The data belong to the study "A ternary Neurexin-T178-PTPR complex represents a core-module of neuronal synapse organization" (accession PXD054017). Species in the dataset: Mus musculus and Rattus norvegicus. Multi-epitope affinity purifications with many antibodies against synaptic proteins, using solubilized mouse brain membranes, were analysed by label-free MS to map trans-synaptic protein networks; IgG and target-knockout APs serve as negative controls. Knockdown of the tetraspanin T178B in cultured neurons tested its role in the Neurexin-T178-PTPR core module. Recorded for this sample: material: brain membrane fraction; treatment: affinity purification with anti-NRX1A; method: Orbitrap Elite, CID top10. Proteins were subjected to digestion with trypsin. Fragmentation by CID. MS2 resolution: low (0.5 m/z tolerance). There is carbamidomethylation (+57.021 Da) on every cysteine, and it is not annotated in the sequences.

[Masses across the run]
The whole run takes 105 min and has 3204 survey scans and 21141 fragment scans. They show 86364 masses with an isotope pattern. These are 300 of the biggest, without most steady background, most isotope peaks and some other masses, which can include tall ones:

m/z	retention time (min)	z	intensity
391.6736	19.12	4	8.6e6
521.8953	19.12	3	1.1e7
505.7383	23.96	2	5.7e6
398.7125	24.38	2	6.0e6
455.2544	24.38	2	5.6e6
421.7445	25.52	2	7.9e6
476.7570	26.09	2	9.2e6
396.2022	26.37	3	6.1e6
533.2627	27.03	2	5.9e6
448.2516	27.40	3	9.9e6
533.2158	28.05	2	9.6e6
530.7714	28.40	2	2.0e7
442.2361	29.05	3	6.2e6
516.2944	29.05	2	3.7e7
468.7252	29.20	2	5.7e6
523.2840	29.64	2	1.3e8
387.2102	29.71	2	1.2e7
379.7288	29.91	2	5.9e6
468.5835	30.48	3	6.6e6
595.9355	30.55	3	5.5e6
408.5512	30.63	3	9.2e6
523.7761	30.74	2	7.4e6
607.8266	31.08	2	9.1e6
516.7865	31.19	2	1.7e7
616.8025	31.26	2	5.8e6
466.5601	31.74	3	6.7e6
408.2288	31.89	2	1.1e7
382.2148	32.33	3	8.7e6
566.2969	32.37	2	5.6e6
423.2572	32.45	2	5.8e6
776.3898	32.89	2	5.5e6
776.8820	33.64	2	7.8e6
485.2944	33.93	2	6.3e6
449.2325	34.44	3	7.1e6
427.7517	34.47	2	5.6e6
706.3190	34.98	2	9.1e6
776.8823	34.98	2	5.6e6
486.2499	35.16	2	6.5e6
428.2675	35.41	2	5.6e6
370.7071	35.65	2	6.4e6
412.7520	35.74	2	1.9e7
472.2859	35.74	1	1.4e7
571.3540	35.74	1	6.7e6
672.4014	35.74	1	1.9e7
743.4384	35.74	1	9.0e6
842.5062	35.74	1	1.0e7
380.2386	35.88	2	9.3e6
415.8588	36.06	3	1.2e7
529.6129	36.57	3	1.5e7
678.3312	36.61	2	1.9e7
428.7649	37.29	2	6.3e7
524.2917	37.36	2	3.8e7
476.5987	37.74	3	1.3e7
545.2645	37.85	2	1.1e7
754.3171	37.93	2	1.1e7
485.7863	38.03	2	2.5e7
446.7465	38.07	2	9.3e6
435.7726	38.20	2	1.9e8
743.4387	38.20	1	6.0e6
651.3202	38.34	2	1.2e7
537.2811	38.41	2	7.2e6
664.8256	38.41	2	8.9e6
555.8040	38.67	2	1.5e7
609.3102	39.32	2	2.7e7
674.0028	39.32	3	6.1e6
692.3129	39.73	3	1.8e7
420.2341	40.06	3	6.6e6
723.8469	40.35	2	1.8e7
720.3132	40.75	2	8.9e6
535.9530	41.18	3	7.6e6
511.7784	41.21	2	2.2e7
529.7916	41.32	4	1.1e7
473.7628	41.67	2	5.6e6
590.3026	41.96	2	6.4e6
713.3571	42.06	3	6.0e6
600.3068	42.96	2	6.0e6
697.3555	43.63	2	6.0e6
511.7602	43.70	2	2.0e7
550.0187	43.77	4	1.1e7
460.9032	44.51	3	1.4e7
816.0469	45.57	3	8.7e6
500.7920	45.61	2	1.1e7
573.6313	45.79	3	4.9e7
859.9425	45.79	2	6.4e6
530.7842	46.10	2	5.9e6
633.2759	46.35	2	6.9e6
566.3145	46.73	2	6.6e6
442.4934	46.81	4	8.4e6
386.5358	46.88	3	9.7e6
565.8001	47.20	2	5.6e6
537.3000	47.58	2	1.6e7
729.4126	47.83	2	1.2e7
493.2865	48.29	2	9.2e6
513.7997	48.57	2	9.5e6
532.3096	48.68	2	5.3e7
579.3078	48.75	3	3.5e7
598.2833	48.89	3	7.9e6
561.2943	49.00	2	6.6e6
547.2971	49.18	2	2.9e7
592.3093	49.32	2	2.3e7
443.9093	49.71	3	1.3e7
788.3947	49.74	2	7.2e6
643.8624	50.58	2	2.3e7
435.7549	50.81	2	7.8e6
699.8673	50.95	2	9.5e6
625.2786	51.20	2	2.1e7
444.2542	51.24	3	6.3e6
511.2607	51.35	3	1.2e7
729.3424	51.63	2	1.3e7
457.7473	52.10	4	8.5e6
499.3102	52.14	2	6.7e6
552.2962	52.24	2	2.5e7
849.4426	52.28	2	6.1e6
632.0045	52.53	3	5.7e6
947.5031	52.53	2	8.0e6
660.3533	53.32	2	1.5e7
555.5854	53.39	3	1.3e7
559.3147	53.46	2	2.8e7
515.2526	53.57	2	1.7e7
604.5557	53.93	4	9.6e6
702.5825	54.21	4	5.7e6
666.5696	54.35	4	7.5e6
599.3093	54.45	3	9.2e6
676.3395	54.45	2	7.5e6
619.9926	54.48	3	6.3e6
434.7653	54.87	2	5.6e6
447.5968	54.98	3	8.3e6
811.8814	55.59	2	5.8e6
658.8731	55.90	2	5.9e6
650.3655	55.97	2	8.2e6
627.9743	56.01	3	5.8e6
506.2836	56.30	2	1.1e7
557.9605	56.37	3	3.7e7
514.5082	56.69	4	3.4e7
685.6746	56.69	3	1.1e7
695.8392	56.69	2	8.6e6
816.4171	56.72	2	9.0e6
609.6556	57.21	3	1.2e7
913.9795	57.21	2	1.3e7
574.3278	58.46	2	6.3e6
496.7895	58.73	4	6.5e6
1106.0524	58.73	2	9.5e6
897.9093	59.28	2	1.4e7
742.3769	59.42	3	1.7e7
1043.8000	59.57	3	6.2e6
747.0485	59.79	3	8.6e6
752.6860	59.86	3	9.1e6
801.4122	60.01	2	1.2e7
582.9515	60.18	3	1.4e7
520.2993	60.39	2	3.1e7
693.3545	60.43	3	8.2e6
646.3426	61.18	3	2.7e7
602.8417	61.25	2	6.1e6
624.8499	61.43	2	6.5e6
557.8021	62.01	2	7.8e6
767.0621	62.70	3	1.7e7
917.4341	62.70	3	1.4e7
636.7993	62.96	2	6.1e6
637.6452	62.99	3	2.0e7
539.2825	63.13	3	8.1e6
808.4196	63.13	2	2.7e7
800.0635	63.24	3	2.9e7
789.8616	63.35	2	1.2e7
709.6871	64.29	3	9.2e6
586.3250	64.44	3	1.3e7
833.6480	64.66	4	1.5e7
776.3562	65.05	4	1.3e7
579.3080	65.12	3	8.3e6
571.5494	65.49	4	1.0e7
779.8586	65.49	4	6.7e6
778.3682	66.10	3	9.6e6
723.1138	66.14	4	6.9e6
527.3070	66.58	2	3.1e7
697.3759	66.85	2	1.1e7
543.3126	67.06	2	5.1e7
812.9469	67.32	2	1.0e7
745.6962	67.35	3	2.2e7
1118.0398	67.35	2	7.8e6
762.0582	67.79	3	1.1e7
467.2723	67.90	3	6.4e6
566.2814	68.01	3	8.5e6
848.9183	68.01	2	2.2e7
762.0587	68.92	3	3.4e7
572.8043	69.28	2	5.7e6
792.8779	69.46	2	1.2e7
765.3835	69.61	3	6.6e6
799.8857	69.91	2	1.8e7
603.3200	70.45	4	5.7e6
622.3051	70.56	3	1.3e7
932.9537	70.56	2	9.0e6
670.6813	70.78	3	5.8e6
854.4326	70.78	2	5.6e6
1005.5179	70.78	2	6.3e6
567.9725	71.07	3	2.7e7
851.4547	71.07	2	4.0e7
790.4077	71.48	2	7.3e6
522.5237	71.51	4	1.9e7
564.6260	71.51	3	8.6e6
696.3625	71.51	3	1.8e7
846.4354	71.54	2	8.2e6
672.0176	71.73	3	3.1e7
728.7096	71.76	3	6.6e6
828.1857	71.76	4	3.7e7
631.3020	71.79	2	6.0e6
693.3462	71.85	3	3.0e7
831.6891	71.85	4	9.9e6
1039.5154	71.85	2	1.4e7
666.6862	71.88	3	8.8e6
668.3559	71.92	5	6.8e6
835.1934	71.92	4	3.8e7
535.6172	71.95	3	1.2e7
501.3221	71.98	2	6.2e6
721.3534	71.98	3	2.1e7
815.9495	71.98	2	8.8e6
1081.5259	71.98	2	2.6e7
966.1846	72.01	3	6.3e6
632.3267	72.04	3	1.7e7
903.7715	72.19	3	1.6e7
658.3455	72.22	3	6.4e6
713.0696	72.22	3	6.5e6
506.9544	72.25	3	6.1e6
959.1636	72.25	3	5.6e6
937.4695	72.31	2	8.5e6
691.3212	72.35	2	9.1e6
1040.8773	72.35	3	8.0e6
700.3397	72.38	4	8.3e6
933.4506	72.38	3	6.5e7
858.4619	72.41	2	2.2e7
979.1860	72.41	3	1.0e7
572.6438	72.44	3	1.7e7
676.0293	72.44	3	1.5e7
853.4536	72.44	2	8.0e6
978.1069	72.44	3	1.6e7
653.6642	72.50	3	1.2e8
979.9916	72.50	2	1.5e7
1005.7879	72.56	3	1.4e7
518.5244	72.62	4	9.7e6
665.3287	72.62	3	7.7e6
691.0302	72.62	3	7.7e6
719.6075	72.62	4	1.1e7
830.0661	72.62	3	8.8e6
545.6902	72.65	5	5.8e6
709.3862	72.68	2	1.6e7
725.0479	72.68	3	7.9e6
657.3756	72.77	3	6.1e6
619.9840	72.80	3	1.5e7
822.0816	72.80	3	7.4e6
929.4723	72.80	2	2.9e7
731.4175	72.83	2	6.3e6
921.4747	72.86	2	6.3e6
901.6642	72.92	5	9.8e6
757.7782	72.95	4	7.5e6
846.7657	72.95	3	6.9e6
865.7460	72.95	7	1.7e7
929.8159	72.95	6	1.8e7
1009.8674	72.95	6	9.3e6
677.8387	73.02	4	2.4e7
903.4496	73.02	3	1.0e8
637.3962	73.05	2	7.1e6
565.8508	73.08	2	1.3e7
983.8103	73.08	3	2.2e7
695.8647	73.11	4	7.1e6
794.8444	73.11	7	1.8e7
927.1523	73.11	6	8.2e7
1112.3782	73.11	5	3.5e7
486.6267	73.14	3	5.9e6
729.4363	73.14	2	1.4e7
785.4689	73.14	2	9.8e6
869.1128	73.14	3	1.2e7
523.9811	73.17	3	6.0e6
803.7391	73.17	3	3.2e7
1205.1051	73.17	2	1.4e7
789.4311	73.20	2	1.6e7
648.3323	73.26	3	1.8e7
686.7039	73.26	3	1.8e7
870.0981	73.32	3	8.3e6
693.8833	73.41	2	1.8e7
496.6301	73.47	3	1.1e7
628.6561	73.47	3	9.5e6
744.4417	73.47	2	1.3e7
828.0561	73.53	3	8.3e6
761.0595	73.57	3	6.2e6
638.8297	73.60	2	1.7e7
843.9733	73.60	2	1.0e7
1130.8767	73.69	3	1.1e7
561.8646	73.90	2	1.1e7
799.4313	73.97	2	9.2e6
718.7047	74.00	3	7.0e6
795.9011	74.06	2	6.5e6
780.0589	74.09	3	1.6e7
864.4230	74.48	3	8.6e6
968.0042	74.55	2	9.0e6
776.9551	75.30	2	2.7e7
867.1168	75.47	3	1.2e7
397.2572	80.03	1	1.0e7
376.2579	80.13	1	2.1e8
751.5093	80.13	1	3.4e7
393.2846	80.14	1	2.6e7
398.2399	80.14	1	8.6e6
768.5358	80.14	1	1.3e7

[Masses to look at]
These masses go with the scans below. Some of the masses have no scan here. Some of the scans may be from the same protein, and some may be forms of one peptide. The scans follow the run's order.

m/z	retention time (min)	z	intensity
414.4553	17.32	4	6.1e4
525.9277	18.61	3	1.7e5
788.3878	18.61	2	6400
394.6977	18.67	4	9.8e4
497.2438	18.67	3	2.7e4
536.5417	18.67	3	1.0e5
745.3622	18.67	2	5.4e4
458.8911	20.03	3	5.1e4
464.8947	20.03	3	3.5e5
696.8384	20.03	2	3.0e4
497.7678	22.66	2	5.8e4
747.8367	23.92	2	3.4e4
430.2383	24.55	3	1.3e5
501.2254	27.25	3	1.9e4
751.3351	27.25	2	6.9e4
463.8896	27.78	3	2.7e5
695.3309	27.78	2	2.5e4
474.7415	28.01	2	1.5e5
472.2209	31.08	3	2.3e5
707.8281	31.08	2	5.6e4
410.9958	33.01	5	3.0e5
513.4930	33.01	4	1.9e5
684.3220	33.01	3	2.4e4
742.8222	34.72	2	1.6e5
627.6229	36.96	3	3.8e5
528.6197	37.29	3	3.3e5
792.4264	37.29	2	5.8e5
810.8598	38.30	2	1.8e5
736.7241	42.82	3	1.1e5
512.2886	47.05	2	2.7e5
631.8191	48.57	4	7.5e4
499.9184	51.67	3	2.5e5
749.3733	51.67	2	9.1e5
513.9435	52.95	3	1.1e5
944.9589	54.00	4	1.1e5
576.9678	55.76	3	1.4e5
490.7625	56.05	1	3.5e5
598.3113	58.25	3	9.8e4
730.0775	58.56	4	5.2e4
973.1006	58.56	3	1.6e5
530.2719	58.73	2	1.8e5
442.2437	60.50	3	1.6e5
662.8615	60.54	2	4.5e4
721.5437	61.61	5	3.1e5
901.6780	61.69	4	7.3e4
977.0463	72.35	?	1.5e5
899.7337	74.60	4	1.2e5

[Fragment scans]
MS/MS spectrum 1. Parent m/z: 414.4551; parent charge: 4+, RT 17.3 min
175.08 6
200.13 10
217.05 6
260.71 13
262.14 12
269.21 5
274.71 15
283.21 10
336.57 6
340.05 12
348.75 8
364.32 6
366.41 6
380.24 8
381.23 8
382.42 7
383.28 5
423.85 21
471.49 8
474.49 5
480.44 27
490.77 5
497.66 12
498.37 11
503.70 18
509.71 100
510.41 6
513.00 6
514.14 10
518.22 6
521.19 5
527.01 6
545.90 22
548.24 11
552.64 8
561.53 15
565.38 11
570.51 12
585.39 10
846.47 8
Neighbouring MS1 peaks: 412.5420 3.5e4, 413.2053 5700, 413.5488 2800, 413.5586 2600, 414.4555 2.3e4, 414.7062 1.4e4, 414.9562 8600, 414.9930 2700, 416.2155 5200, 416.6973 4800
Peak annotations:
- 175.08: y1 +R
- 262.14: y2 +S
- 200.13: y3^2+ +H
- 498.37: y4 +V
- 585.39: y5 +S
- 380.24: y7^2+ +SS
- 846.47: y8 +S
- 423.85: y8^2+
- 480.44: y9^2+ +I
- 545.90: y10^2+ +M
- 509.71: y15^3+
- 565.38: b6
- 348.75: b7^2+ +M
- 381.23: y3-18
- 548.24: b6-17
- 527.01: b11-18^2+
- 570.51: b12-18^2+
- 283.21: b6^2+ or y8^3+
Matches:
  KGGNAHMISSSSVHSR (confidence 0.99)
From: Sorbin and SH3 domain-containing protein 1 (Sorbs1, Q62417)

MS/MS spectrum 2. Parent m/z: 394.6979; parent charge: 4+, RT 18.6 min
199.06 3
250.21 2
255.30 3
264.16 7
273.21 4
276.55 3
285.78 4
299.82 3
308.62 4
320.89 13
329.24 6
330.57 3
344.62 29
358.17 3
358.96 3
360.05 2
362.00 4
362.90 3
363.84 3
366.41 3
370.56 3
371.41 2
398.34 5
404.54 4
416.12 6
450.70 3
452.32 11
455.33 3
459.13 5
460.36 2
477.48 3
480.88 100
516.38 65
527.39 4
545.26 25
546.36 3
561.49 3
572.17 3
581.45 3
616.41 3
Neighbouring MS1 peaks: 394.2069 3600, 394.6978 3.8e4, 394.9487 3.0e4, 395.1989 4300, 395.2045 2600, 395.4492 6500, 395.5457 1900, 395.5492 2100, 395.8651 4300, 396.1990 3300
Peak annotations:
- 358.17: y4
- 455.33: y5 +P
- 452.32: y8^2+ +ERY
- 480.88: y9^2+ +G
- 320.89: y9^3+
- 516.38: y10^2+ +A
- 344.62: y10^3+
- 329.24: b3 +KAE
- 416.12: b4 +S
- 545.26: b5 +E
- 616.41: b6 +A
- 546.36: b5 isotope
Matches:
  KAESEAGERYPGGPK (confidence 0.99)
From: Sorbin and SH3 domain containing 1 (Sorbs1, A0A668KL65)

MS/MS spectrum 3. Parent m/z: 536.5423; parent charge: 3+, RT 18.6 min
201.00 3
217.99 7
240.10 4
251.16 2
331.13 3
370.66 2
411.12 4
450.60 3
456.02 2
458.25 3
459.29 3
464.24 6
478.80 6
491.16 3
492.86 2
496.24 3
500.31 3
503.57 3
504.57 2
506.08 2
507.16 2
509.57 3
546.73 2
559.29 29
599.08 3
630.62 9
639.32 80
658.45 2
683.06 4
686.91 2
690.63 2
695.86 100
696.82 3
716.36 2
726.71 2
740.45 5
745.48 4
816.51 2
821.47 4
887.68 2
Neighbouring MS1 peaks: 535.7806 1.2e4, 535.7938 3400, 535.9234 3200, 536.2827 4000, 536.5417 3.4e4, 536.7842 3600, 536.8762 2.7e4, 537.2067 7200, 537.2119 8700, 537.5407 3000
Peak annotations:
- 740.45: y7
- 370.66: y7^2+
- 450.60: y8^2+ +C
- 559.29: y10^2+ +GC
- 639.32: y11^2+ +C
- 695.86: y12^2+ +L
- 217.99: b2 +GC
- 331.13: b3 +L
- 491.16: b4 +C
- 630.62: y11-18^2+ or y11-17^2+
Matches:
  GCLCGCCPGHSSQK (confidence 0.90)
From: Isoform 12 of Potassium voltage-gated channel subfamily KQT member 2 (Kcnq2, Q9Z351-12) (or a close relative)

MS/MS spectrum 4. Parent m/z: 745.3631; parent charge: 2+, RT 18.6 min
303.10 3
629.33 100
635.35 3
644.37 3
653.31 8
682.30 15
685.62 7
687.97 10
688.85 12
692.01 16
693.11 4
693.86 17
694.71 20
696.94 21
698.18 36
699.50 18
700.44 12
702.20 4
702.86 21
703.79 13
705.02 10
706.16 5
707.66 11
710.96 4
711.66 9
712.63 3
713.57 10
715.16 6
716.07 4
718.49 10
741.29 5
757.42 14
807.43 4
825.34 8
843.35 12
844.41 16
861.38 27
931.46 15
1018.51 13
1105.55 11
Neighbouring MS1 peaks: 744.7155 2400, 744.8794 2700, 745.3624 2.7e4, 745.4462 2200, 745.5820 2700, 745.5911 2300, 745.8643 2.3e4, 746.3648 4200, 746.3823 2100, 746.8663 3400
Peak annotations:
- 303.10: y2 +QR
- 629.33: y5 +PTQ
- 757.42: y6 +Q
- 844.41: y7 +S
- 931.46: y8 +S
- 1018.51: y9 +S
- 1105.55: y10 +S
- 653.31: y12^2+ +AE
- 688.85: y13^2+ +A
- 861.38: b9
- 644.37: y12-18^2+
- 843.35: b9-18
Matches:
  LAAESSSSQPTQQR (confidence 0.99)
From: Dystrobrevin alpha (Dtna, Q9D2N4)

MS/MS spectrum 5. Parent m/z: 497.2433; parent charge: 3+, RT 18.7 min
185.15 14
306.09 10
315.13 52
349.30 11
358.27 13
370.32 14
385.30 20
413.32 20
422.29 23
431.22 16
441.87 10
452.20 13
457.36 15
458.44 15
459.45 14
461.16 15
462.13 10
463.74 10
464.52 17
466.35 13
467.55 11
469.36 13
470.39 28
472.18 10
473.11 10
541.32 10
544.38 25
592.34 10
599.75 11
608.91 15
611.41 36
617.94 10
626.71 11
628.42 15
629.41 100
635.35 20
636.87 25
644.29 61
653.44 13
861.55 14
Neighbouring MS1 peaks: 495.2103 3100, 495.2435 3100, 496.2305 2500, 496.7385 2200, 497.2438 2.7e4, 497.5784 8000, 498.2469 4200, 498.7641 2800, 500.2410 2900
The same neutral mass as scan 4, at another charge and at about the same time. The peaks in common include that scan's b9, y5 and y12^2+.
Peak annotations:
- 629.41: y5
- 466.35: y8^2+ +SSQ
- 617.94: y11^2+ +ESS
- 653.44: y12^2+ +A
- 185.15: b2 +LA
- 385.30: b4 +AE
- 861.55: b9
- 413.32: y3-18
- 611.41: y5-18
- 644.29: y12-18^2+
- 541.32: b6-18
- 358.27: b8-18^2+
- 315.13: y5^2+ or b7-18^2+
- 431.22: y3 or b9^2+
Matches:
  LAAESSSSQPTQQR (confidence 0.99)
From: Dystrobrevin alpha (Dtna, Q9D2N4)

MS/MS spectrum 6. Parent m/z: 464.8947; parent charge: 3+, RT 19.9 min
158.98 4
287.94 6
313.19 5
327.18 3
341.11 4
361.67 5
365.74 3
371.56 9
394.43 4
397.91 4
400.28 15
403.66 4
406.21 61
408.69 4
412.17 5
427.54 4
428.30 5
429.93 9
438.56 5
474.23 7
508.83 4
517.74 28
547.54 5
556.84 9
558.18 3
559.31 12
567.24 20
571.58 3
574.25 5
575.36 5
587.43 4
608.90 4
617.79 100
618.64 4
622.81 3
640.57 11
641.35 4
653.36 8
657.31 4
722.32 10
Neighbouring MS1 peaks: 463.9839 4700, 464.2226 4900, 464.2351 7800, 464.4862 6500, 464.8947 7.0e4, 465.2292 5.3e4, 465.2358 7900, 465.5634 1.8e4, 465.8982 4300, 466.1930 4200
Peak annotations:
- 559.31: y5
- 722.32: y6 +Y
- 361.67: y6^2+
- 474.23: y8^2+ +PQ
- 517.74: y9^2+ +S
- 567.24: y10^2+ +V
- 617.79: y11^2+ +T
- 158.98: b2 +SA
- 428.30: b5-18
- 653.36: y12^2+ or b7-18
Matches:
  SATVSPQYTSHSK (confidence 0.99)
From: Sorbin and SH3 domain containing 1 (Sorbs1, A0A668KL65)

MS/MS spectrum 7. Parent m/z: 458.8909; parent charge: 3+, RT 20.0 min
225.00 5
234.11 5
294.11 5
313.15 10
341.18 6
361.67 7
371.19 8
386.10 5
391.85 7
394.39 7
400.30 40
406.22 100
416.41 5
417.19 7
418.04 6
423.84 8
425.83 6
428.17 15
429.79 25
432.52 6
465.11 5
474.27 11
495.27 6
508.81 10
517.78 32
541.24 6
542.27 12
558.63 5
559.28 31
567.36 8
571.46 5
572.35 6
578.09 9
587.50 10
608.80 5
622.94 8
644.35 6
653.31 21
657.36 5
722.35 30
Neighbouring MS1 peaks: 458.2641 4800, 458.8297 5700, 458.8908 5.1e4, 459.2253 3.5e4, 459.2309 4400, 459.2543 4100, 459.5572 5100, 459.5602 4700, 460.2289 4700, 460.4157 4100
Compared with scan 6, this peptide measures about 18.01 Da lighter. Recurring here: that scan's y5, y6, y6^2+, y8^2+, y9^2+ and y10^2+. Moved by the same mass, divided by the ion's charge: scan 6's y11^2+ to 608.80.
Peak annotations:
- 234.11: y2 +SK
- 371.19: y3 +H
- 559.28: y5 +TS
- 722.35: y6 +Y
- 361.67: y6^2+
- 425.83: y7^2+ +Q
- 474.27: y8^2+ +P
- 517.78: y9^2+ +S
- 567.36: y10^2+ +V
- 608.80: y11^2+ +T(-h2o)
- 406.22: y11^3+
- 644.35: y12^2+ +A
- 341.18: b4
- 428.17: b5 +S
- 653.31: b7 +PQ
- 541.24: y5-18
- 542.27: y5-17
- 508.81: y9-18^2+
- 313.15: a4
Matches:
  SAT(-h2o)VSPQYTSHSK (confidence 0.80)
  SATVS(-h2o)PQYTSHSK (confidence 0.05)
  anything else (confidence 0.15)
Too few site-determining ions to place the modification firmly.
From: Sorbin and SH3 domain containing 1 (Sorbs1, A0A668KL65)

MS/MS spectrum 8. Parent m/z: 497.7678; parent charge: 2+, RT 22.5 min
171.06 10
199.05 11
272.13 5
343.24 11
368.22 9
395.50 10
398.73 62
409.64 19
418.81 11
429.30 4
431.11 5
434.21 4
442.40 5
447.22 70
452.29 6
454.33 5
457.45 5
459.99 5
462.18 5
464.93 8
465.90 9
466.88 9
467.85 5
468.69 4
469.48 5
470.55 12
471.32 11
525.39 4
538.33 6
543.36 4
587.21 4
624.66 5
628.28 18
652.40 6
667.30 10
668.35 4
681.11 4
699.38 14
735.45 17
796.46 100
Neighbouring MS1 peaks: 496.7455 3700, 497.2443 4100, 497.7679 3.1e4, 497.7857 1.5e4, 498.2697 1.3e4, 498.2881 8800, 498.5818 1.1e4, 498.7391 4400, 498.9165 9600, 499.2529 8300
Peak annotations:
- 272.13: y2 +PR
- 343.24: y3 +A
- 442.40: y4 +V
- 628.28: y6 +EG
- 699.38: y7 +A
- 796.46: y8 +P
- 398.73: y8^2+
- 447.22: y9^2+ +P
- 199.05: b2 +TP
- 652.40: b7
- 171.06: a2
Matches:
  TPPAEGVAPR (confidence 0.99)
From: Rho guanine nucleotide exchange factor 33 (Arhgef33, Q8BW86)

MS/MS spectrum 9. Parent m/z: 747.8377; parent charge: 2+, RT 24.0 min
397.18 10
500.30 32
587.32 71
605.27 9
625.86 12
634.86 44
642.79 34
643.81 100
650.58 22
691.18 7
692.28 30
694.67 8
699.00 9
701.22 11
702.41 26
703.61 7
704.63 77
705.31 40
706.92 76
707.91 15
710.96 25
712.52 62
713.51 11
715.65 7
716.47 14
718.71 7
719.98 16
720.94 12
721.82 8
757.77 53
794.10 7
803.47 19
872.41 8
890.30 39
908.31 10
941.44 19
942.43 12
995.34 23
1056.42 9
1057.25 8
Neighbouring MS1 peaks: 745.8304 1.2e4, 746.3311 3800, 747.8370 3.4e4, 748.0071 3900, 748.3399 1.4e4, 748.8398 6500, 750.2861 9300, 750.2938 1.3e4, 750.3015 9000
Peak annotations:
- 500.30: y5
- 587.32: y6 +S
- 716.47: y7 +E
- 803.47: y8 +S
- 890.30: y9 +S
- 643.81: y13^2+
- 605.27: b6
- 692.28: b7 +S
- 908.31: b9 +SE
- 995.34: b10 +S
- 872.41: y9-18
Matches:
  (pyro)-QPPPSDSSESPAGQK (confidence 0.90)
From: Sorbin and SH3 domain-containing protein 1 (Sorbs1, Q62417)

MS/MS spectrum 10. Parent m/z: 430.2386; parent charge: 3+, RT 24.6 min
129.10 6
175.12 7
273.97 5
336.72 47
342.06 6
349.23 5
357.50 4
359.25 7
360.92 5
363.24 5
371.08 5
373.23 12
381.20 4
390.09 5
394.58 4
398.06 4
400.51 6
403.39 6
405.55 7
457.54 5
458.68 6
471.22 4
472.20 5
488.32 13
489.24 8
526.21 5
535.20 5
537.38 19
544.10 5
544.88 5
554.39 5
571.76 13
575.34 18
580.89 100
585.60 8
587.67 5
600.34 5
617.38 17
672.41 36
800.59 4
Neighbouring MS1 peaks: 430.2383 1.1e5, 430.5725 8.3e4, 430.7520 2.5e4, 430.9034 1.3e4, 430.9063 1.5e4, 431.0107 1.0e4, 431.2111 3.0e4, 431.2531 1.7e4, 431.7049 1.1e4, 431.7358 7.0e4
Peak annotations:
- 175.12: y1 +R
- 373.23: y3 +VV
- 488.32: y4 +D
- 575.34: y5 +S
- 672.41: y6 +P
- 336.72: y6^2+
- 800.59: y7 +K
- 457.54: y8^2+ +L
- 537.38: y9^2+ +C
- 580.89: y10^2+ +S
- 617.38: b5
- 458.68: b8^2+ +PSD
- 571.76: y10-18^2+
- 472.20: b4-17
- 600.34: b5-17
Matches:
  KSCLKPSDVVR (confidence 0.99)
From: Sorbin and SH3 domain containing 1 (Sorbs1, A0A668KL65)

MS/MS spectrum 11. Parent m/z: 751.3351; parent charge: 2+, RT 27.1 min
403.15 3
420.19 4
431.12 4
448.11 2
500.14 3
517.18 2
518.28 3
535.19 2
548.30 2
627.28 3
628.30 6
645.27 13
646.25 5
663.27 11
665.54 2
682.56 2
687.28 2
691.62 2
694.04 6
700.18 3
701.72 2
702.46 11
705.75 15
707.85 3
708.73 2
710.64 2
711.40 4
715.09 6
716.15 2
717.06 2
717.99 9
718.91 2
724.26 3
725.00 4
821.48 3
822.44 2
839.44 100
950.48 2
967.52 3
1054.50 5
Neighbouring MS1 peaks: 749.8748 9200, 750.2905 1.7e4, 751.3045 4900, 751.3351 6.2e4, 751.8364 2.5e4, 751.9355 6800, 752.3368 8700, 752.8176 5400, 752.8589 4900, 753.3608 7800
Peak annotations:
- 548.30: y5
- 839.44: y8 +PPP
- 967.52: y9 +Q
- 1054.50: y10 +S
- 535.19: b5
- 663.27: b6 +Q
- 627.28: y6-18
- 628.30: y6-17
- 724.26: y7-18
- 821.48: y8-18
- 431.12: b4-17
- 517.18: b5-18
- 518.28: b5-17
- 645.27: y6 or b6-18
Matches:
  QDGFSQPPPGNSDR (confidence 0.90)
From: Sorbin and SH3 domain containing 1 (Sorbs1, A0A668KL65)

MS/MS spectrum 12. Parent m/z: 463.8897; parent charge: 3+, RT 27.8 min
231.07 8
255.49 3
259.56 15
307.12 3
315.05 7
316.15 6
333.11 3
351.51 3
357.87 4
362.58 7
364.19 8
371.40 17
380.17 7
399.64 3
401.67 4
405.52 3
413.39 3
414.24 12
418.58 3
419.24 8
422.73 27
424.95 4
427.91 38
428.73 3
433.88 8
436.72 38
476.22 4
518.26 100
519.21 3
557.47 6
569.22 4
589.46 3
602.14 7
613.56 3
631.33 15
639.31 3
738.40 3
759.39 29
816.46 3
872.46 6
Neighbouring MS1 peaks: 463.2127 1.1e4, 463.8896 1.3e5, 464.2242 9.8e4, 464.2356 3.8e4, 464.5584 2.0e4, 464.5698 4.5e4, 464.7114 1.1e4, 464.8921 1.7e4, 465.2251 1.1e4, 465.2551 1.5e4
Peak annotations:
- 307.12: y2 +CK
- 364.19: y3 +G
- 518.26: y5 +GP
- 259.56: y5^2+
- 631.33: y6 +L
- 816.46: y8 +NA
- 759.39: b7
- 380.17: b7^2+
- 872.46: b8 +L
- 436.72: b8^2+
- 371.40: b7-18^2+
- 427.91: b8-18^2+
- 231.07: b2-18 or y4^2+
- 519.21: y5 isotope
Matches:
  TFHTSNALGPGCK (confidence 0.99)
From: Sorbin and SH3 domain-containing protein 1 (Sorbs1, Q62417)

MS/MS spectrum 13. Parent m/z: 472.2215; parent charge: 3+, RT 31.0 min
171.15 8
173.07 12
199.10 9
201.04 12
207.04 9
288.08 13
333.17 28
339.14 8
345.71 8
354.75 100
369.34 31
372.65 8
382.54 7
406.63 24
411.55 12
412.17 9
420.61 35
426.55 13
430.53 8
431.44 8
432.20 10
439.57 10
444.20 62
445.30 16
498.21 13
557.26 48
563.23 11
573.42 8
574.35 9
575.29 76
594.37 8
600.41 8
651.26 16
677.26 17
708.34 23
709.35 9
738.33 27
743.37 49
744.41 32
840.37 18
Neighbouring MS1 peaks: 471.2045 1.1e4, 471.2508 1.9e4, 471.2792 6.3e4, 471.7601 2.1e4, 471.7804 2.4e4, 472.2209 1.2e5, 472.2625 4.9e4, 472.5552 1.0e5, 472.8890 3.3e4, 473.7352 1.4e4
Peak annotations:
- 333.17: y3 +GEK
- 575.29: y5 +IE
- 738.33: y6 +Y
- 426.55: y7^2+ +N
- 600.41: y10^2+ +SEM
- 432.20: b4
- 563.23: b5 +M
- 677.26: b6 +N
- 339.14: b6^2+
- 840.37: b7 +Y
- 420.61: b7^2+
- 444.20: y4-18
- 199.10: b2-17
- 412.17: b7-17^2+ or b7-18^2+
- 445.30: y4-18 isotope
Matches:
  SKSEMNYIEGEK (confidence 0.99)
From: Sorbin and SH3 domain-containing protein 1 (Sorbs1, Q62417)

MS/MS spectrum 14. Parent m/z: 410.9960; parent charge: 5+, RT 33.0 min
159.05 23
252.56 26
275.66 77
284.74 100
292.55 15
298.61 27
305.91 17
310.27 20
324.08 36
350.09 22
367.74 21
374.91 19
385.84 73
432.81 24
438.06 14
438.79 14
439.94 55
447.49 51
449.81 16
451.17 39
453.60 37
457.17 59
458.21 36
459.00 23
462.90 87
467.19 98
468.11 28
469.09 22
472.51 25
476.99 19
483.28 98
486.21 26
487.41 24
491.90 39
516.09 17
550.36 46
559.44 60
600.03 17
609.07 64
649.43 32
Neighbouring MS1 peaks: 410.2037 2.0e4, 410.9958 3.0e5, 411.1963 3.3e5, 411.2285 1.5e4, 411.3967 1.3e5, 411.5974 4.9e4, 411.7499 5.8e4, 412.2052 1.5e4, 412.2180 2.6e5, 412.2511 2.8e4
Peak annotations:
- 516.09: y8^2+
- 559.44: y9^2+ +S
- 609.07: y10^2+ +V
- 324.08: b3 +SVH
- 457.17: b12^3+
- 159.05: a2
- 550.36: y4-18 or y9-18^2+
Matches:
  SVHYCSTVSHPLDFHHK (confidence 0.99)
From: Sorbin and SH3 domain containing 1 (Sorbs1, A0A668KL65)

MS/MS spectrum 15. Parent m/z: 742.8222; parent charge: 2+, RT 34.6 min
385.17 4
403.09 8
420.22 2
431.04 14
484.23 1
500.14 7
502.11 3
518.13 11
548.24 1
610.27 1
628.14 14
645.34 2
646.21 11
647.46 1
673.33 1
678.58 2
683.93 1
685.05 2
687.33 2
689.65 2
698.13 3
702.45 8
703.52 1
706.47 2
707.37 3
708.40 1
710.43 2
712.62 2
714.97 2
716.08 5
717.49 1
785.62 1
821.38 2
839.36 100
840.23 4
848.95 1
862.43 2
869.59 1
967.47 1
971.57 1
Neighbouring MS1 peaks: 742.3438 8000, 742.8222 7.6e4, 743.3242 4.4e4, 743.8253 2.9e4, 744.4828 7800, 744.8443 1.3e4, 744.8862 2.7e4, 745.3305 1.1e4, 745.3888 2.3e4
Compared with scan 11, this peptide measures about 17.03 Da lighter. Shared peaks include that scan's y8. Moved by the same mass: scan 11's b5 to 518.13, b6 to 646.21.
Peak annotations:
- 645.34: y6
- 839.36: y8 +PP
- 431.04: b4
- 518.13: b5 +S
- 646.21: b6 +Q
- 821.38: y8-18
- 500.14: b5-18
- 403.09: a4
- 628.14: b6-18 or y6-17
Matches:
  (pyro)-QDGFSQPPPGNSDR (confidence 0.90)
From: Sorbin and SH3 domain containing 1 (Sorbs1, A0A668KL65)

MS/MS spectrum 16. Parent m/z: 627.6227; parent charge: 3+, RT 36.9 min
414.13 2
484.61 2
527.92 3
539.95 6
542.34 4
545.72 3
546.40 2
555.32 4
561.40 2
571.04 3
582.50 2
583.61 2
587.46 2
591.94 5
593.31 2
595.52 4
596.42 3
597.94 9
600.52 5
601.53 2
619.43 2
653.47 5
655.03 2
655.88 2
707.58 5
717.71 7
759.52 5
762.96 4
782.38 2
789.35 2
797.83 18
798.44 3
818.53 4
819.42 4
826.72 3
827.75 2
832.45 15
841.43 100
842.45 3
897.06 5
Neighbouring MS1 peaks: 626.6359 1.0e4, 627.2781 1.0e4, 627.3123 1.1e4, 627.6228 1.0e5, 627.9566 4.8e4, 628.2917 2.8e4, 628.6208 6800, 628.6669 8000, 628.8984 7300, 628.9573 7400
Peak annotations:
- 619.43: y5
- 819.42: y7 +SL
- 539.95: y9^2+ +CV
- 653.47: y11^2+ +NL
- 797.83: y13^2+ +CE
- 841.43: y14^2+ +S
- 832.45: y14-18^2+
- 597.94: y15-18^3+
Matches:
  AQSCENLCVSLNDSKR (confidence 0.99)
From: Sorbin and SH3 domain-containing protein 1 (Sorbs1, Q62417)

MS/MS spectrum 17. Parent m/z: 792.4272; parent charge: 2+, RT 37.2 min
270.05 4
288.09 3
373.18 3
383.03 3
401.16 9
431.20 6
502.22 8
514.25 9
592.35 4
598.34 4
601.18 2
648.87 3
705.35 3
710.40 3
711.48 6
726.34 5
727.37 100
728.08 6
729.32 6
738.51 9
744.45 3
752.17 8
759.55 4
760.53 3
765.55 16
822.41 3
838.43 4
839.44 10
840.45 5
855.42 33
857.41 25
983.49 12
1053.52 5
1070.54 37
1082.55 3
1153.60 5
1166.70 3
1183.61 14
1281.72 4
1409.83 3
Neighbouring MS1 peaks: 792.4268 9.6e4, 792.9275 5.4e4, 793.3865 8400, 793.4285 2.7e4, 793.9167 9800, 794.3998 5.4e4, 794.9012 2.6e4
Peak annotations:
- 431.20: y3 +QQR
- 502.22: y4 +A
- 727.37: y6 +PQ
- 855.42: y7 +Q
- 983.49: y8 +Q
- 1070.54: y9 +S
- 1183.61: y10 +I
- 592.35: y10^2+
- 648.87: y11^2+ +I
- 705.35: y12^2+ +L
- 288.09: b3 +SSL
- 401.16: b4 +I
- 514.25: b5 +I
- 601.18: b6 +S
- 729.32: b7 +Q
- 857.41: b8 +Q
- 1082.55: b10 +PQ
- 1153.60: b11 +A
- 1281.72: b12 +Q
- 710.40: y6-17
- 838.43: y7-17
- 1053.52: y9-17
- 1166.70: y10-17
- 270.05: b3-18
- 711.48: b7-18
- 839.44: b8-18
- 373.18: a4
Matches:
  SSLIISQQPQAQQR (confidence 0.99)
From: a variant or close relative of Sorbin and SH3 domain-containing protein 1 (Sorbs1, Q62417)

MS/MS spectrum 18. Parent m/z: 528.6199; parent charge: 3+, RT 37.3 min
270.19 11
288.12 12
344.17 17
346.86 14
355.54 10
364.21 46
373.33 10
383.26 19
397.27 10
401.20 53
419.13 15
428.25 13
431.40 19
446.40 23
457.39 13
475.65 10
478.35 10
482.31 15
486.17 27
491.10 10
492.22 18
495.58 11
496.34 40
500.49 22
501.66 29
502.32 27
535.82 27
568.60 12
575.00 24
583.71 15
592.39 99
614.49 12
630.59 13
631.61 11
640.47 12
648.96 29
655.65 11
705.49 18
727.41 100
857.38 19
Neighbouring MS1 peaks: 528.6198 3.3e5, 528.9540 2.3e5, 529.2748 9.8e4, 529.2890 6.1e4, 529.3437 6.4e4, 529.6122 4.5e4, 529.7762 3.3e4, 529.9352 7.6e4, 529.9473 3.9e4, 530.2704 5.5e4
Same neutral mass as scan 17, in a different charge state and at about the same time. The peaks in common include scan 17's b3, b4, b8, y3, y4, y6, y10^2+ and y11^2+.
Peak annotations:
- 431.40: y3 +QQR
- 502.32: y4 +A
- 727.41: y6 +PQ
- 364.21: y6^2+
- 428.25: y7^2+ +Q
- 492.22: y8^2+ +Q
- 535.82: y9^2+ +S
- 592.39: y10^2+ +I
- 648.96: y11^2+ +I
- 288.12: b3 +SSL
- 401.20: b4 +I
- 857.38: b8
- 270.19: b3-18
- 383.26: b4-18
- 496.34: b5-18
- 705.49: y12^2+ or b13^2+
Matches:
  SSLIISQQPQAQQR (confidence 0.99)
From: a variant or close relative of Sorbin and SH3 domain-containing protein 1 (Sorbs1, Q62417)

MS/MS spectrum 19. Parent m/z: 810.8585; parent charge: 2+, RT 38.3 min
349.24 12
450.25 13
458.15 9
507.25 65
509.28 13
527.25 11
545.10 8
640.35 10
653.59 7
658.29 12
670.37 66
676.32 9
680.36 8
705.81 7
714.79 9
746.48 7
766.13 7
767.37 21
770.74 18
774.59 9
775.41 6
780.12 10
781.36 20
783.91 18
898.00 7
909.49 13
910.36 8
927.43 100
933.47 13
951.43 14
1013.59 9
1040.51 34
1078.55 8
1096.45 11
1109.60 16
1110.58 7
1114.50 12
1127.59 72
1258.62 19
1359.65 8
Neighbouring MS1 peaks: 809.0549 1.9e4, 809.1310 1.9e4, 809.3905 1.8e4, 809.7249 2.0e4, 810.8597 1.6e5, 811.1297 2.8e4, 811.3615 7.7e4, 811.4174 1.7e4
Peak annotations:
- 349.24: y3 +SSR
- 450.25: y4 +T
- 507.25: y5 +G
- 670.37: y6 +Y
- 927.43: y8 +QE
- 1040.51: y9 +L
- 1127.59: y10 +S
- 1258.62: y11 +M
- 680.36: y12^2+ +T
- 767.37: y14^2+ +SS
- 951.43: b9
- 1114.50: b10 +Y
- 781.36: y7-18
- 909.49: y8-18
- 1109.60: y10-18
- 676.32: b7-18
- 933.47: b9-18
- 1096.45: b10-18
Matches:
  SSSTMSLQEYGTSSR (confidence 0.99)
From: Sorbin and SH3 domain-containing protein 1 (Sorbs1, Q62417)

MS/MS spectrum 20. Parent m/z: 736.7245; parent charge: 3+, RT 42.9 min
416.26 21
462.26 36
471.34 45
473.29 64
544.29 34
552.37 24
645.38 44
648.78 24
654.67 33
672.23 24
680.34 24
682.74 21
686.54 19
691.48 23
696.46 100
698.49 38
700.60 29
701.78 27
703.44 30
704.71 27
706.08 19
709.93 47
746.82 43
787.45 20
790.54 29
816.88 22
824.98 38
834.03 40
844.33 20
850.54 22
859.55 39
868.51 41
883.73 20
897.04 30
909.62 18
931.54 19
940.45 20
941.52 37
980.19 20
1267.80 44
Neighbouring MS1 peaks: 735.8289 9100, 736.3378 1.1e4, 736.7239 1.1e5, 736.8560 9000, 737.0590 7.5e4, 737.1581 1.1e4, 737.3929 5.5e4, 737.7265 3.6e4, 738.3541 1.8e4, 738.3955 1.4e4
Peak annotations:
- 416.26: y4
- 473.29: y5 +G
- 544.29: y6 +A
- 645.38: y7 +T
- 787.45: y9 +AA
- 844.33: y10 +G
- 941.52: y11 +P
- 471.34: y11^2+
- 698.49: y16^2+
- 790.54: y18^2+ +SP
- 834.03: y19^2+ +S
- 1267.80: b13
- 682.74: b14^2+ +P
- 868.51: b19^2+
- 897.04: b20^2+ +G
- 940.45: b21^2+ +S
- 859.55: b19-18^2+
- 931.54: b21-18^2+
- 980.19: b22-18^2+
- 746.82: y17^2+ or b16^2+
Matches:
  EVLSLSSPGKPATPGAATAGSPGR (confidence 0.99)
From: Adhesion G protein-coupled receptor B2 (Adgrb2, Q8CGM1)

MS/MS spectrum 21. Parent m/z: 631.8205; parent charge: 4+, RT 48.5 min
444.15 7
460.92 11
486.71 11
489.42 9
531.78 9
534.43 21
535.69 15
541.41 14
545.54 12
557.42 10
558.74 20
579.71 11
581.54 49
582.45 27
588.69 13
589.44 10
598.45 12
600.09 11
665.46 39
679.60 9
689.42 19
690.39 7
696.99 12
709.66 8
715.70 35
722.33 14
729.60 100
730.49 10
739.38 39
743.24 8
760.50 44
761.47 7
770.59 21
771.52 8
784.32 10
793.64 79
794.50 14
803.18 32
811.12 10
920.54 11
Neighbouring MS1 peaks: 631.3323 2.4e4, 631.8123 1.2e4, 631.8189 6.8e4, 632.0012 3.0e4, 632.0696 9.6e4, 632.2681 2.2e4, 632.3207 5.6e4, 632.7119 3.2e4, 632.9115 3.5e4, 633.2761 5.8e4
Peak annotations:
- 489.42: y4
- 689.42: y6 +AE
- 760.50: y7 +A
- 920.54: y8 +C
- 460.92: y8^2+
- 598.45: y10^2+ +QF
- 581.54: b10^2+
- 665.46: b12^2+ +PA
- 444.15: b12^3+
- 729.60: b13^2+ +Q
- 803.18: b14^2+ +F
- 722.33: b19^3+
- 534.43: b4-17 or y9^2+
- 690.39: y6 isotope
- 761.47: y7 isotope
Matches:
  KHERPESLLAPAQFCAAEQDVK (confidence 0.90)
From: Rho guanine nucleotide exchange factor 33 (Arhgef33, Q8BW86)

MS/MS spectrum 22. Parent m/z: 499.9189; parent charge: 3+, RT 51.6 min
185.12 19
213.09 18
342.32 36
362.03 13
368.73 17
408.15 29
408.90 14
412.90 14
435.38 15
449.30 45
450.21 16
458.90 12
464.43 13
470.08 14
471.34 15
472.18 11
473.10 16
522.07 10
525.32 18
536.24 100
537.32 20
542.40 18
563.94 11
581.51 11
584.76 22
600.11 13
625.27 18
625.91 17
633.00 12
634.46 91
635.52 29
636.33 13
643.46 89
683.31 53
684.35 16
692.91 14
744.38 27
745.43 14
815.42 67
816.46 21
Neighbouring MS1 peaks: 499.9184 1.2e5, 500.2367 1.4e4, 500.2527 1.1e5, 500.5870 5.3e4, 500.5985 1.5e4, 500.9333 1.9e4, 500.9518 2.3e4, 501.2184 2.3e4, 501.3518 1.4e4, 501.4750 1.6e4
Peak annotations:
- 449.30: y4
- 536.24: y5 +S
- 683.31: y6 +F
- 342.32: y6^2+
- 435.38: y8^2+ +DA
- 600.11: y11^2+ +ELS
- 643.46: y12^2+ +S
- 213.09: b2 +VI
- 542.40: b5 +SEL
- 744.38: b7 +SD
- 815.42: b8 +A
- 408.15: b8^2+
- 633.00: b12^2+
- 634.46: y12-18^2+
- 185.12: a2
- 450.21: y4 isotope
- 537.32: y5 isotope
- 684.35: y6 isotope
- 745.43: b7 isotope
- 816.46: b8 isotope
Matches:
  VISELSDAFSSQSK (confidence 0.99)
From: Sorbin and SH3 domain containing 1 (Sorbs1, A0A668KL65)

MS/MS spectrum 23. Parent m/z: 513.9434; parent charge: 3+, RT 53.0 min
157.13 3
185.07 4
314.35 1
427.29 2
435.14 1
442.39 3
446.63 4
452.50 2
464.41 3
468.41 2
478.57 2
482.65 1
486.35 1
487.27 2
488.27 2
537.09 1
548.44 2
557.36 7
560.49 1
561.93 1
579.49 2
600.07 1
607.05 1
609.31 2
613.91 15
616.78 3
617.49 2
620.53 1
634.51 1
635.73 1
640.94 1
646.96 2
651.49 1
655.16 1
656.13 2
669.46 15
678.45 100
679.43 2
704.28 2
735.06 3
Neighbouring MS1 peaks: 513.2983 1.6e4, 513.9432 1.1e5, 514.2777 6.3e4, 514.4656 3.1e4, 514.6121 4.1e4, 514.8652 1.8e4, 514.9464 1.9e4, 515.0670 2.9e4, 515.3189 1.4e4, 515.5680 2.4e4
Peak annotations:
- 557.36: y9^2+
- 613.91: y10^2+ +L
- 678.45: y11^2+ +E
- 735.06: y12^2+ +L
- 185.07: b2 +AL
- 669.46: y11-18^2+
- 157.13: a2
Matches:
  ALELLHSCVQELK (confidence 0.99)
From: Trafficking protein particle complex subunit 10 (Trappc10, Q3TLI0)

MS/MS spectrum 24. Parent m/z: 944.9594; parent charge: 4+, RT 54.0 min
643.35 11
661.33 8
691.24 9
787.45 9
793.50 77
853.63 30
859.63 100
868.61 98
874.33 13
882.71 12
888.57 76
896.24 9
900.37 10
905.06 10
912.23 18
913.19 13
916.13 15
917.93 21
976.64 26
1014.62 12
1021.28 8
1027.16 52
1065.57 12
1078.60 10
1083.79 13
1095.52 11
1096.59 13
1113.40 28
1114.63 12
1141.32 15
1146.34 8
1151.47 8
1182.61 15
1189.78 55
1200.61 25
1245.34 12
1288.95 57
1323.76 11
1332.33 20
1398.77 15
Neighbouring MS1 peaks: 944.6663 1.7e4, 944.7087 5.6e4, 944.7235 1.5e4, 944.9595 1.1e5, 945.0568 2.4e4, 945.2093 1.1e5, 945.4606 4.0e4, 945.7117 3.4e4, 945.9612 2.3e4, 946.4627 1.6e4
Peak annotations:
- 868.61: y15^2+
- 976.64: y17^2+ +SE
- 1027.16: y18^2+ +T
- 1083.79: y19^2+ +I
- 1141.32: y20^2+ +D
- 1189.78: y21^2+ +P
- 793.50: y21^3+
- 1288.95: y23^2+ +PT
- 859.63: y23^3+
- 1332.33: y24^2+ +S
- 888.57: y24^3+
- 1078.60: y30^3+
- 1014.62: b11
- 1113.40: b12 +V
- 1200.61: b13 +S
- 1398.77: b15 +PT
- 1021.28: b21^2+
- 1095.52: b12-18
- 1096.59: b12-17
- 1182.61: b13-18
Matches:
  SPSANSPQSSAVSPTPDITSEPPGYIYSSNFHAVKR picked at isotope +1 (confidence 0.90)
From: Sorbin and SH3 domain-containing protein 1 (Sorbs1, Q62417)

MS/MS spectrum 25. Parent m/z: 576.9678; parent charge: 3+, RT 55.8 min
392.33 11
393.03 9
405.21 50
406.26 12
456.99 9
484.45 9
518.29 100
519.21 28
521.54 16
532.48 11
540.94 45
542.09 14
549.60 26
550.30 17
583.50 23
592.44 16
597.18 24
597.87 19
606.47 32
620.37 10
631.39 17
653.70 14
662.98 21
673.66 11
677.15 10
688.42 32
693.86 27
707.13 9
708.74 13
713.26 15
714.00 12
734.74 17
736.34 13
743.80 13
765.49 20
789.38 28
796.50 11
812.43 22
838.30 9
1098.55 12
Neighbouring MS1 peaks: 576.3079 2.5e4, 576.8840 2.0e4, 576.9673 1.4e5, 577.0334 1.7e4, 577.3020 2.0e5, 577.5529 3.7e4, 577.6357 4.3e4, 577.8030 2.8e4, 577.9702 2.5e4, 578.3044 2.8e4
Peak annotations:
- 1098.55: y9
- 606.47: y10^2+ +L
- 734.74: y12^2+ +EK
- 518.29: b4
- 631.39: b5 +L
- 714.00: b12^2+
- 549.60: b9^2+ or y9^2+
- 519.21: b4 isotope
Matches:
  IM(ox)EKLTSDYDTLKR (confidence 0.35)
  anything else (confidence 0.65)
From: Intraflagellar transport protein 74 homolog (Ift74, Q8BKE9), if the peptide is right

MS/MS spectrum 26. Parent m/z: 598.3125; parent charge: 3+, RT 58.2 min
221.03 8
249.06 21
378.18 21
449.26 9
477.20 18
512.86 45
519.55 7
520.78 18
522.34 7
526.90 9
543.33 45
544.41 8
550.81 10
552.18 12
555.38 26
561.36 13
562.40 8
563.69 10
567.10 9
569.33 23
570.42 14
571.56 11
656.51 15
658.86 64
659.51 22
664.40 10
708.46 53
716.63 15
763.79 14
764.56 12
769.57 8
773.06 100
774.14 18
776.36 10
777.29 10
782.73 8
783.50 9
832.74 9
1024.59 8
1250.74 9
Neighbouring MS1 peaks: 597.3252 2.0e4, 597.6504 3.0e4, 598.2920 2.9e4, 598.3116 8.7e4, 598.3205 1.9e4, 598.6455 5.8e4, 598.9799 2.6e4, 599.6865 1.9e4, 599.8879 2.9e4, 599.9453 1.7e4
Peak annotations:
- 543.33: y5
- 656.51: y6 +I
- 769.57: y7 +I
- 520.78: y9^2+ +RD
- 658.86: y11^2+ +FE
- 708.46: y12^2+ +V
- 773.06: y13^2+ +E
- 249.06: b2 +(pyro)-QH
- 378.18: b3 +E
- 477.20: b4 +V
- 1024.59: b8
- 512.86: b8^2+
- 569.33: b9^2+ +I
- 1250.74: b10 +I
- 221.03: a2
- 449.26: a4
- 544.41: y5 isotope
Matches:
  (pyro)-QHEVFERDIIPLGEK (confidence 0.99)
From: Spectrin alpha chain, erythrocytic 1 (Spta1, P08032)

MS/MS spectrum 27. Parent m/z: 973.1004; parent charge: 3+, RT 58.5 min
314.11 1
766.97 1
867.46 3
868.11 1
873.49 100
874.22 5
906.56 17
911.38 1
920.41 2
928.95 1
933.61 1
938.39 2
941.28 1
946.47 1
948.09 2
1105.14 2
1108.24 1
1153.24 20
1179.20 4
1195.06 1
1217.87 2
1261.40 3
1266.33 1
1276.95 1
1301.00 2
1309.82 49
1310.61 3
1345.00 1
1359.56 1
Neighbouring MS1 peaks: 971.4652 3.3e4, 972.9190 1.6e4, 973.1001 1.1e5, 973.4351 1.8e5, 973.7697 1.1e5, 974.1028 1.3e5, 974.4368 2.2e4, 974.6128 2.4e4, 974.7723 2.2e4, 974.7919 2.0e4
Peak annotations:
- 1153.24: y20^2+
- 1261.40: y22^2+ +SE
- 1309.82: y23^2+ +P
- 873.49: y23^3+
- 906.56: y24^3+ +V
Matches:
  SLVPSEPLSICSDELDHCSNVSNDSR (confidence 0.90)
From: Sorbin and SH3 domain-containing protein 1 (Sorbs1, Q62417)

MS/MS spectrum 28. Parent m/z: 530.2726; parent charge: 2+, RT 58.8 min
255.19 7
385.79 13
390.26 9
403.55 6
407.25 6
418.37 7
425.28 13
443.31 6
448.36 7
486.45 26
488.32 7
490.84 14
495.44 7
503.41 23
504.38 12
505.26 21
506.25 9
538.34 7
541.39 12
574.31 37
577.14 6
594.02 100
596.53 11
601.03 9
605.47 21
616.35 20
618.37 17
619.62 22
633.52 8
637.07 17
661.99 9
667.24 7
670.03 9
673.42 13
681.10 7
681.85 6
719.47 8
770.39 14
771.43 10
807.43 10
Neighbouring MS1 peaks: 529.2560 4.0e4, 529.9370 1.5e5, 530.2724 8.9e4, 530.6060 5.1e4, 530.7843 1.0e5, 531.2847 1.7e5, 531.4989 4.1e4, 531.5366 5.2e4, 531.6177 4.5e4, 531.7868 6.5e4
Peak annotations: -
Matches: no reliable match

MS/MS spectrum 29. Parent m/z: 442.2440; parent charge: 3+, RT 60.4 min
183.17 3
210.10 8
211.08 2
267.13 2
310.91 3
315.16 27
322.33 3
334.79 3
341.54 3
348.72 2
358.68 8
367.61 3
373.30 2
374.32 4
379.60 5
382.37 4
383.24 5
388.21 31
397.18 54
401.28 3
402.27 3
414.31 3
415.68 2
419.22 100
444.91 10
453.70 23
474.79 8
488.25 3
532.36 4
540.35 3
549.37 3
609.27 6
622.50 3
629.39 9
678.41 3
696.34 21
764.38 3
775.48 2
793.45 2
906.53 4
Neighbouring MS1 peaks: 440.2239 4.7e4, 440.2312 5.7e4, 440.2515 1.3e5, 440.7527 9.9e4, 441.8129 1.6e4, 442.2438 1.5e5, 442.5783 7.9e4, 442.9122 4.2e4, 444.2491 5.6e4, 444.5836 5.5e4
Peak annotations:
- 322.33: y2 +FR
- 419.22: y3 +P
- 532.36: y4 +L
- 629.39: y5 +P
- 315.16: y5^2+
- 358.68: y6^2+ +S
- 549.37: y9^2+ +HLM
- 183.17: b3^2+ +NIH
- 609.27: b5 +LM
- 696.34: b6 +S
- 348.72: b6^2+
- 793.45: b7 +P
- 397.18: b7^2+
- 906.53: b8 +L
- 453.70: b8^2+
- 401.28: y3-18
- 402.27: y3-17
- 388.21: b7-18^2+
- 444.91: b8-18^2+
Matches:
  NIHLMSPLPFR (confidence 0.99)
From: Sorbin and SH3 domain-containing protein 1 (Sorbs1, Q62417)

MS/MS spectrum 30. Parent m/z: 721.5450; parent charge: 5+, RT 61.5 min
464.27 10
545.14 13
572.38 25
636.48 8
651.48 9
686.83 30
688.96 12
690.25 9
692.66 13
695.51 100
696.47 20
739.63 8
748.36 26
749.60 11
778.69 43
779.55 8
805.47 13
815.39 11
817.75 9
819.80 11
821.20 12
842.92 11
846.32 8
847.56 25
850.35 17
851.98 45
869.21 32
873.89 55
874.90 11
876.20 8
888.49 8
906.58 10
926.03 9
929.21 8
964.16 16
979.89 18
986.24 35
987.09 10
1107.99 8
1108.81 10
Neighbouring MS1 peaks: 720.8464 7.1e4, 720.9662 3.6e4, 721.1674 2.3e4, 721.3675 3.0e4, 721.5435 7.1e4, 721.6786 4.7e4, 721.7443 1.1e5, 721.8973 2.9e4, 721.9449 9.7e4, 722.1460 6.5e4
Peak annotations:
- 651.48: y5
- 748.36: y6 +P
- 805.47: y7 +G
- 906.58: y8 +T
- 695.51: y12^2+
- 979.89: y18^2+
- 778.69: y21^3+ +SCK
- 821.20: y22^3+ +Q
- 850.35: y23^3+ +S
- 572.38: b10^2+
- 636.48: b11^2+ +Q
- 929.21: b16^2+
- 986.24: b18^2+ +GG
- 1107.99: b20^2+ +PF
- 690.25: b19^3+ or y19-18^3+
- 888.49: y8-18 or y24^3+
Matches:
  LSEFHTPEDSQSCKPLGGPFPAWETGPPELHR (confidence 0.99)
From: Sorbin and SH3 domain containing 1 (Sorbs1, A0A668KL65)

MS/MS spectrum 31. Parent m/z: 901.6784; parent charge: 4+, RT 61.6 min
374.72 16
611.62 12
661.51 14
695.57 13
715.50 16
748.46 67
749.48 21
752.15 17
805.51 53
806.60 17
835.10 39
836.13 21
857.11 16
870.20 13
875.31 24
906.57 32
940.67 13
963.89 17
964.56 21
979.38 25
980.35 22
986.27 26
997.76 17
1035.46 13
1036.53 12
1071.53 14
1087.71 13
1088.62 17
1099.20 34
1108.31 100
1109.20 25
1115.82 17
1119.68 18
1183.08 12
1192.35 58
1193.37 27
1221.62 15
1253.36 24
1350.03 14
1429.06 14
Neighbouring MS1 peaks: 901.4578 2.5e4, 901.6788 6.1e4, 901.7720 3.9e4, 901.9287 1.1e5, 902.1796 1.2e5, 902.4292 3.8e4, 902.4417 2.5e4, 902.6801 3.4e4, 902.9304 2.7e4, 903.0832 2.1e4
The same neutral mass as scan 30, in a different charge state and at about the same time. The peaks in common include scan 30's b18^2+, b20^2+, y6, y7, y8 and y12^2+.
Peak annotations:
- 748.46: y6
- 374.72: y6^2+
- 805.51: y7 +G
- 906.57: y8 +T
- 1035.46: y9 +E
- 1221.62: y10 +W
- 611.62: y10^2+
- 695.57: y12^2+ +PA
- 963.89: y26^3+
- 997.76: y27^3+ +T
- 715.50: b6
- 986.27: b18^2+
- 1108.31: b20^2+ +PF
- 1192.35: b22^2+ +PA
- 1350.03: b24^2+ +WE
- 1429.06: b26^2+ +TG
- 1099.20: b20-18^2+
- 1183.08: b22-18^2+
- 979.38: y18^2+ or b27-18^3+
- 749.48: y6 isotope
- 806.60: y7 isotope
Matches:
  LSEFHTPEDSQSCKPLGGPFPAWETGPPELHR (confidence 0.90)
From: Sorbin and SH3 domain containing 1 (Sorbs1, A0A668KL65)

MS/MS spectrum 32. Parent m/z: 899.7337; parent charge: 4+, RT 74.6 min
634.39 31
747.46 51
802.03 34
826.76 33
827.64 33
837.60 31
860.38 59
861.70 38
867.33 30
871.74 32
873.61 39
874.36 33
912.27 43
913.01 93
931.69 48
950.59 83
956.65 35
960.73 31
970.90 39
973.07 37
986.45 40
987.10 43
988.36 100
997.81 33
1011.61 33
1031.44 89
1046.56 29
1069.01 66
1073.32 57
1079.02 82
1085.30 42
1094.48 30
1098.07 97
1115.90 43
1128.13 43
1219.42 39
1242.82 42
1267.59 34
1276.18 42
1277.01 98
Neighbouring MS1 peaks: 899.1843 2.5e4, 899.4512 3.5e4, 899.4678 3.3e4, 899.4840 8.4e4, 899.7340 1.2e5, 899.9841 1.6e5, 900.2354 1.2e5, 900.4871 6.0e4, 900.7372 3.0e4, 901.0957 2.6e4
Peak annotations: -
Matches: no confident match

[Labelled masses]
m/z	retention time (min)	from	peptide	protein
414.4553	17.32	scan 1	KGGNAHMISSSSVHSR	Sorbs1
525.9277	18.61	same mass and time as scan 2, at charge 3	KAESEAGERYPGGPK	Sorbs1
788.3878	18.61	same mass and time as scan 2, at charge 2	KAESEAGERYPGGPK	Sorbs1
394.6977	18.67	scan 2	KAESEAGERYPGGPK	Sorbs1
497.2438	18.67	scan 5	LAAESSSSQPTQQR	Dtna
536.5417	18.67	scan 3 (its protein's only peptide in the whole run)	GCLCGCCPGHSSQK	Kcnq2 (or a close relative) (rests on one peptide)
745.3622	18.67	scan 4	LAAESSSSQPTQQR	Dtna
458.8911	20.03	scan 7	SAT(-h2o)VSPQYTSHSK (site uncertain)	Sorbs1
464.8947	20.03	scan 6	SATVSPQYTSHSK	Sorbs1
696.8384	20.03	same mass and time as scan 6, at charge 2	SATVSPQYTSHSK	Sorbs1
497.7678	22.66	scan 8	TPPAEGVAPR	Arhgef33
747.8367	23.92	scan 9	(pyro)-QPPPSDSSESPAGQK	Sorbs1
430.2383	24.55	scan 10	KSCLKPSDVVR	Sorbs1
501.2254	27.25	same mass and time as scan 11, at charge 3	QDGFSQPPPGNSDR	Sorbs1
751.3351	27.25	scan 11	QDGFSQPPPGNSDR	Sorbs1
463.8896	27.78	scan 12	TFHTSNALGPGCK	Sorbs1
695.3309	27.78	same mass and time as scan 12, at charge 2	TFHTSNALGPGCK	Sorbs1
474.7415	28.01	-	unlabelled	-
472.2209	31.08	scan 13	SKSEMNYIEGEK	Sorbs1
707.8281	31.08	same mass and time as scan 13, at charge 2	SKSEMNYIEGEK	Sorbs1
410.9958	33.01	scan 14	SVHYCSTVSHPLDFHHK	Sorbs1
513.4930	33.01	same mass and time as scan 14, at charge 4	SVHYCSTVSHPLDFHHK	Sorbs1
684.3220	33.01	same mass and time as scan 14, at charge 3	SVHYCSTVSHPLDFHHK	Sorbs1
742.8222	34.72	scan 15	(pyro)-QDGFSQPPPGNSDR	Sorbs1
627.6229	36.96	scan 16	AQSCENLCVSLNDSKR	Sorbs1
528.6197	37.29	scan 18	SSLIISQQPQAQQR	a variant or close relative of Sorbs1
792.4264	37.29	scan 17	SSLIISQQPQAQQR	a variant or close relative of Sorbs1
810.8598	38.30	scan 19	SSSTMSLQEYGTSSR	Sorbs1
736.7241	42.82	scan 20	EVLSLSSPGKPATPGAATAGSPGR	Adgrb2
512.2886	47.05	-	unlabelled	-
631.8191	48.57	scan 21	KHERPESLLAPAQFCAAEQDVK	Arhgef33
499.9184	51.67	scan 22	VISELSDAFSSQSK	Sorbs1
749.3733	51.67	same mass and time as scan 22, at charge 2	VISELSDAFSSQSK	Sorbs1
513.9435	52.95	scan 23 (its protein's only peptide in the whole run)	ALELLHSCVQELK	Trappc10 (rests on one peptide)
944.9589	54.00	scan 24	SPSANSPQSSAVSPTPDITSEPPGYIYSSNFHAVKR picked at isotope +1	Sorbs1
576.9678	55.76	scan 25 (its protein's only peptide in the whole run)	IM(ox)EKLTSDYDTLKR (only a guess)	Ift74, if the peptide is right (rests on one peptide)
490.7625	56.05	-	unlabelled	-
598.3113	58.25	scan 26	(pyro)-QHEVFERDIIPLGEK	Spta1
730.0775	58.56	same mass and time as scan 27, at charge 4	SLVPSEPLSICSDELDHCSNVSNDSR	Sorbs1
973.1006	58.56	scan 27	SLVPSEPLSICSDELDHCSNVSNDSR	Sorbs1
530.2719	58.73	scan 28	unlabelled	-
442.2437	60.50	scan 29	NIHLMSPLPFR	Sorbs1
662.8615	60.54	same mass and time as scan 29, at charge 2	NIHLMSPLPFR	Sorbs1
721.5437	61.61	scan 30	LSEFHTPEDSQSCKPLGGPFPAWETGPPELHR	Sorbs1
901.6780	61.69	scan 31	LSEFHTPEDSQSCKPLGGPFPAWETGPPELHR	Sorbs1
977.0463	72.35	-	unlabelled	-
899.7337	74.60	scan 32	unlabelled	-

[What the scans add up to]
- Scans 1, 9, 12, 13, 16, 17, 18, 19, 24, 27 and 29: 10 peptides of Sorbin and SH3 domain-containing protein 1 (Sorbs1, Q62417) or of its close relatives.
- Scans 2, 6, 7, 10, 11, 14, 15, 22, 30 and 31: 7 peptides of Sorbin and SH3 domain containing 1 (Sorbs1, A0A668KL65). These scans cover residues 625-637, 760-787, 800-814, 818-828, 836-867 and 896-912 of its 1005 residues.
- Scans 8 and 21: 2 peptides of Rho guanine nucleotide exchange factor 33 (Arhgef33, Q8BW86). These scans cover residues 553-574 and 724-733 of its 850 residues.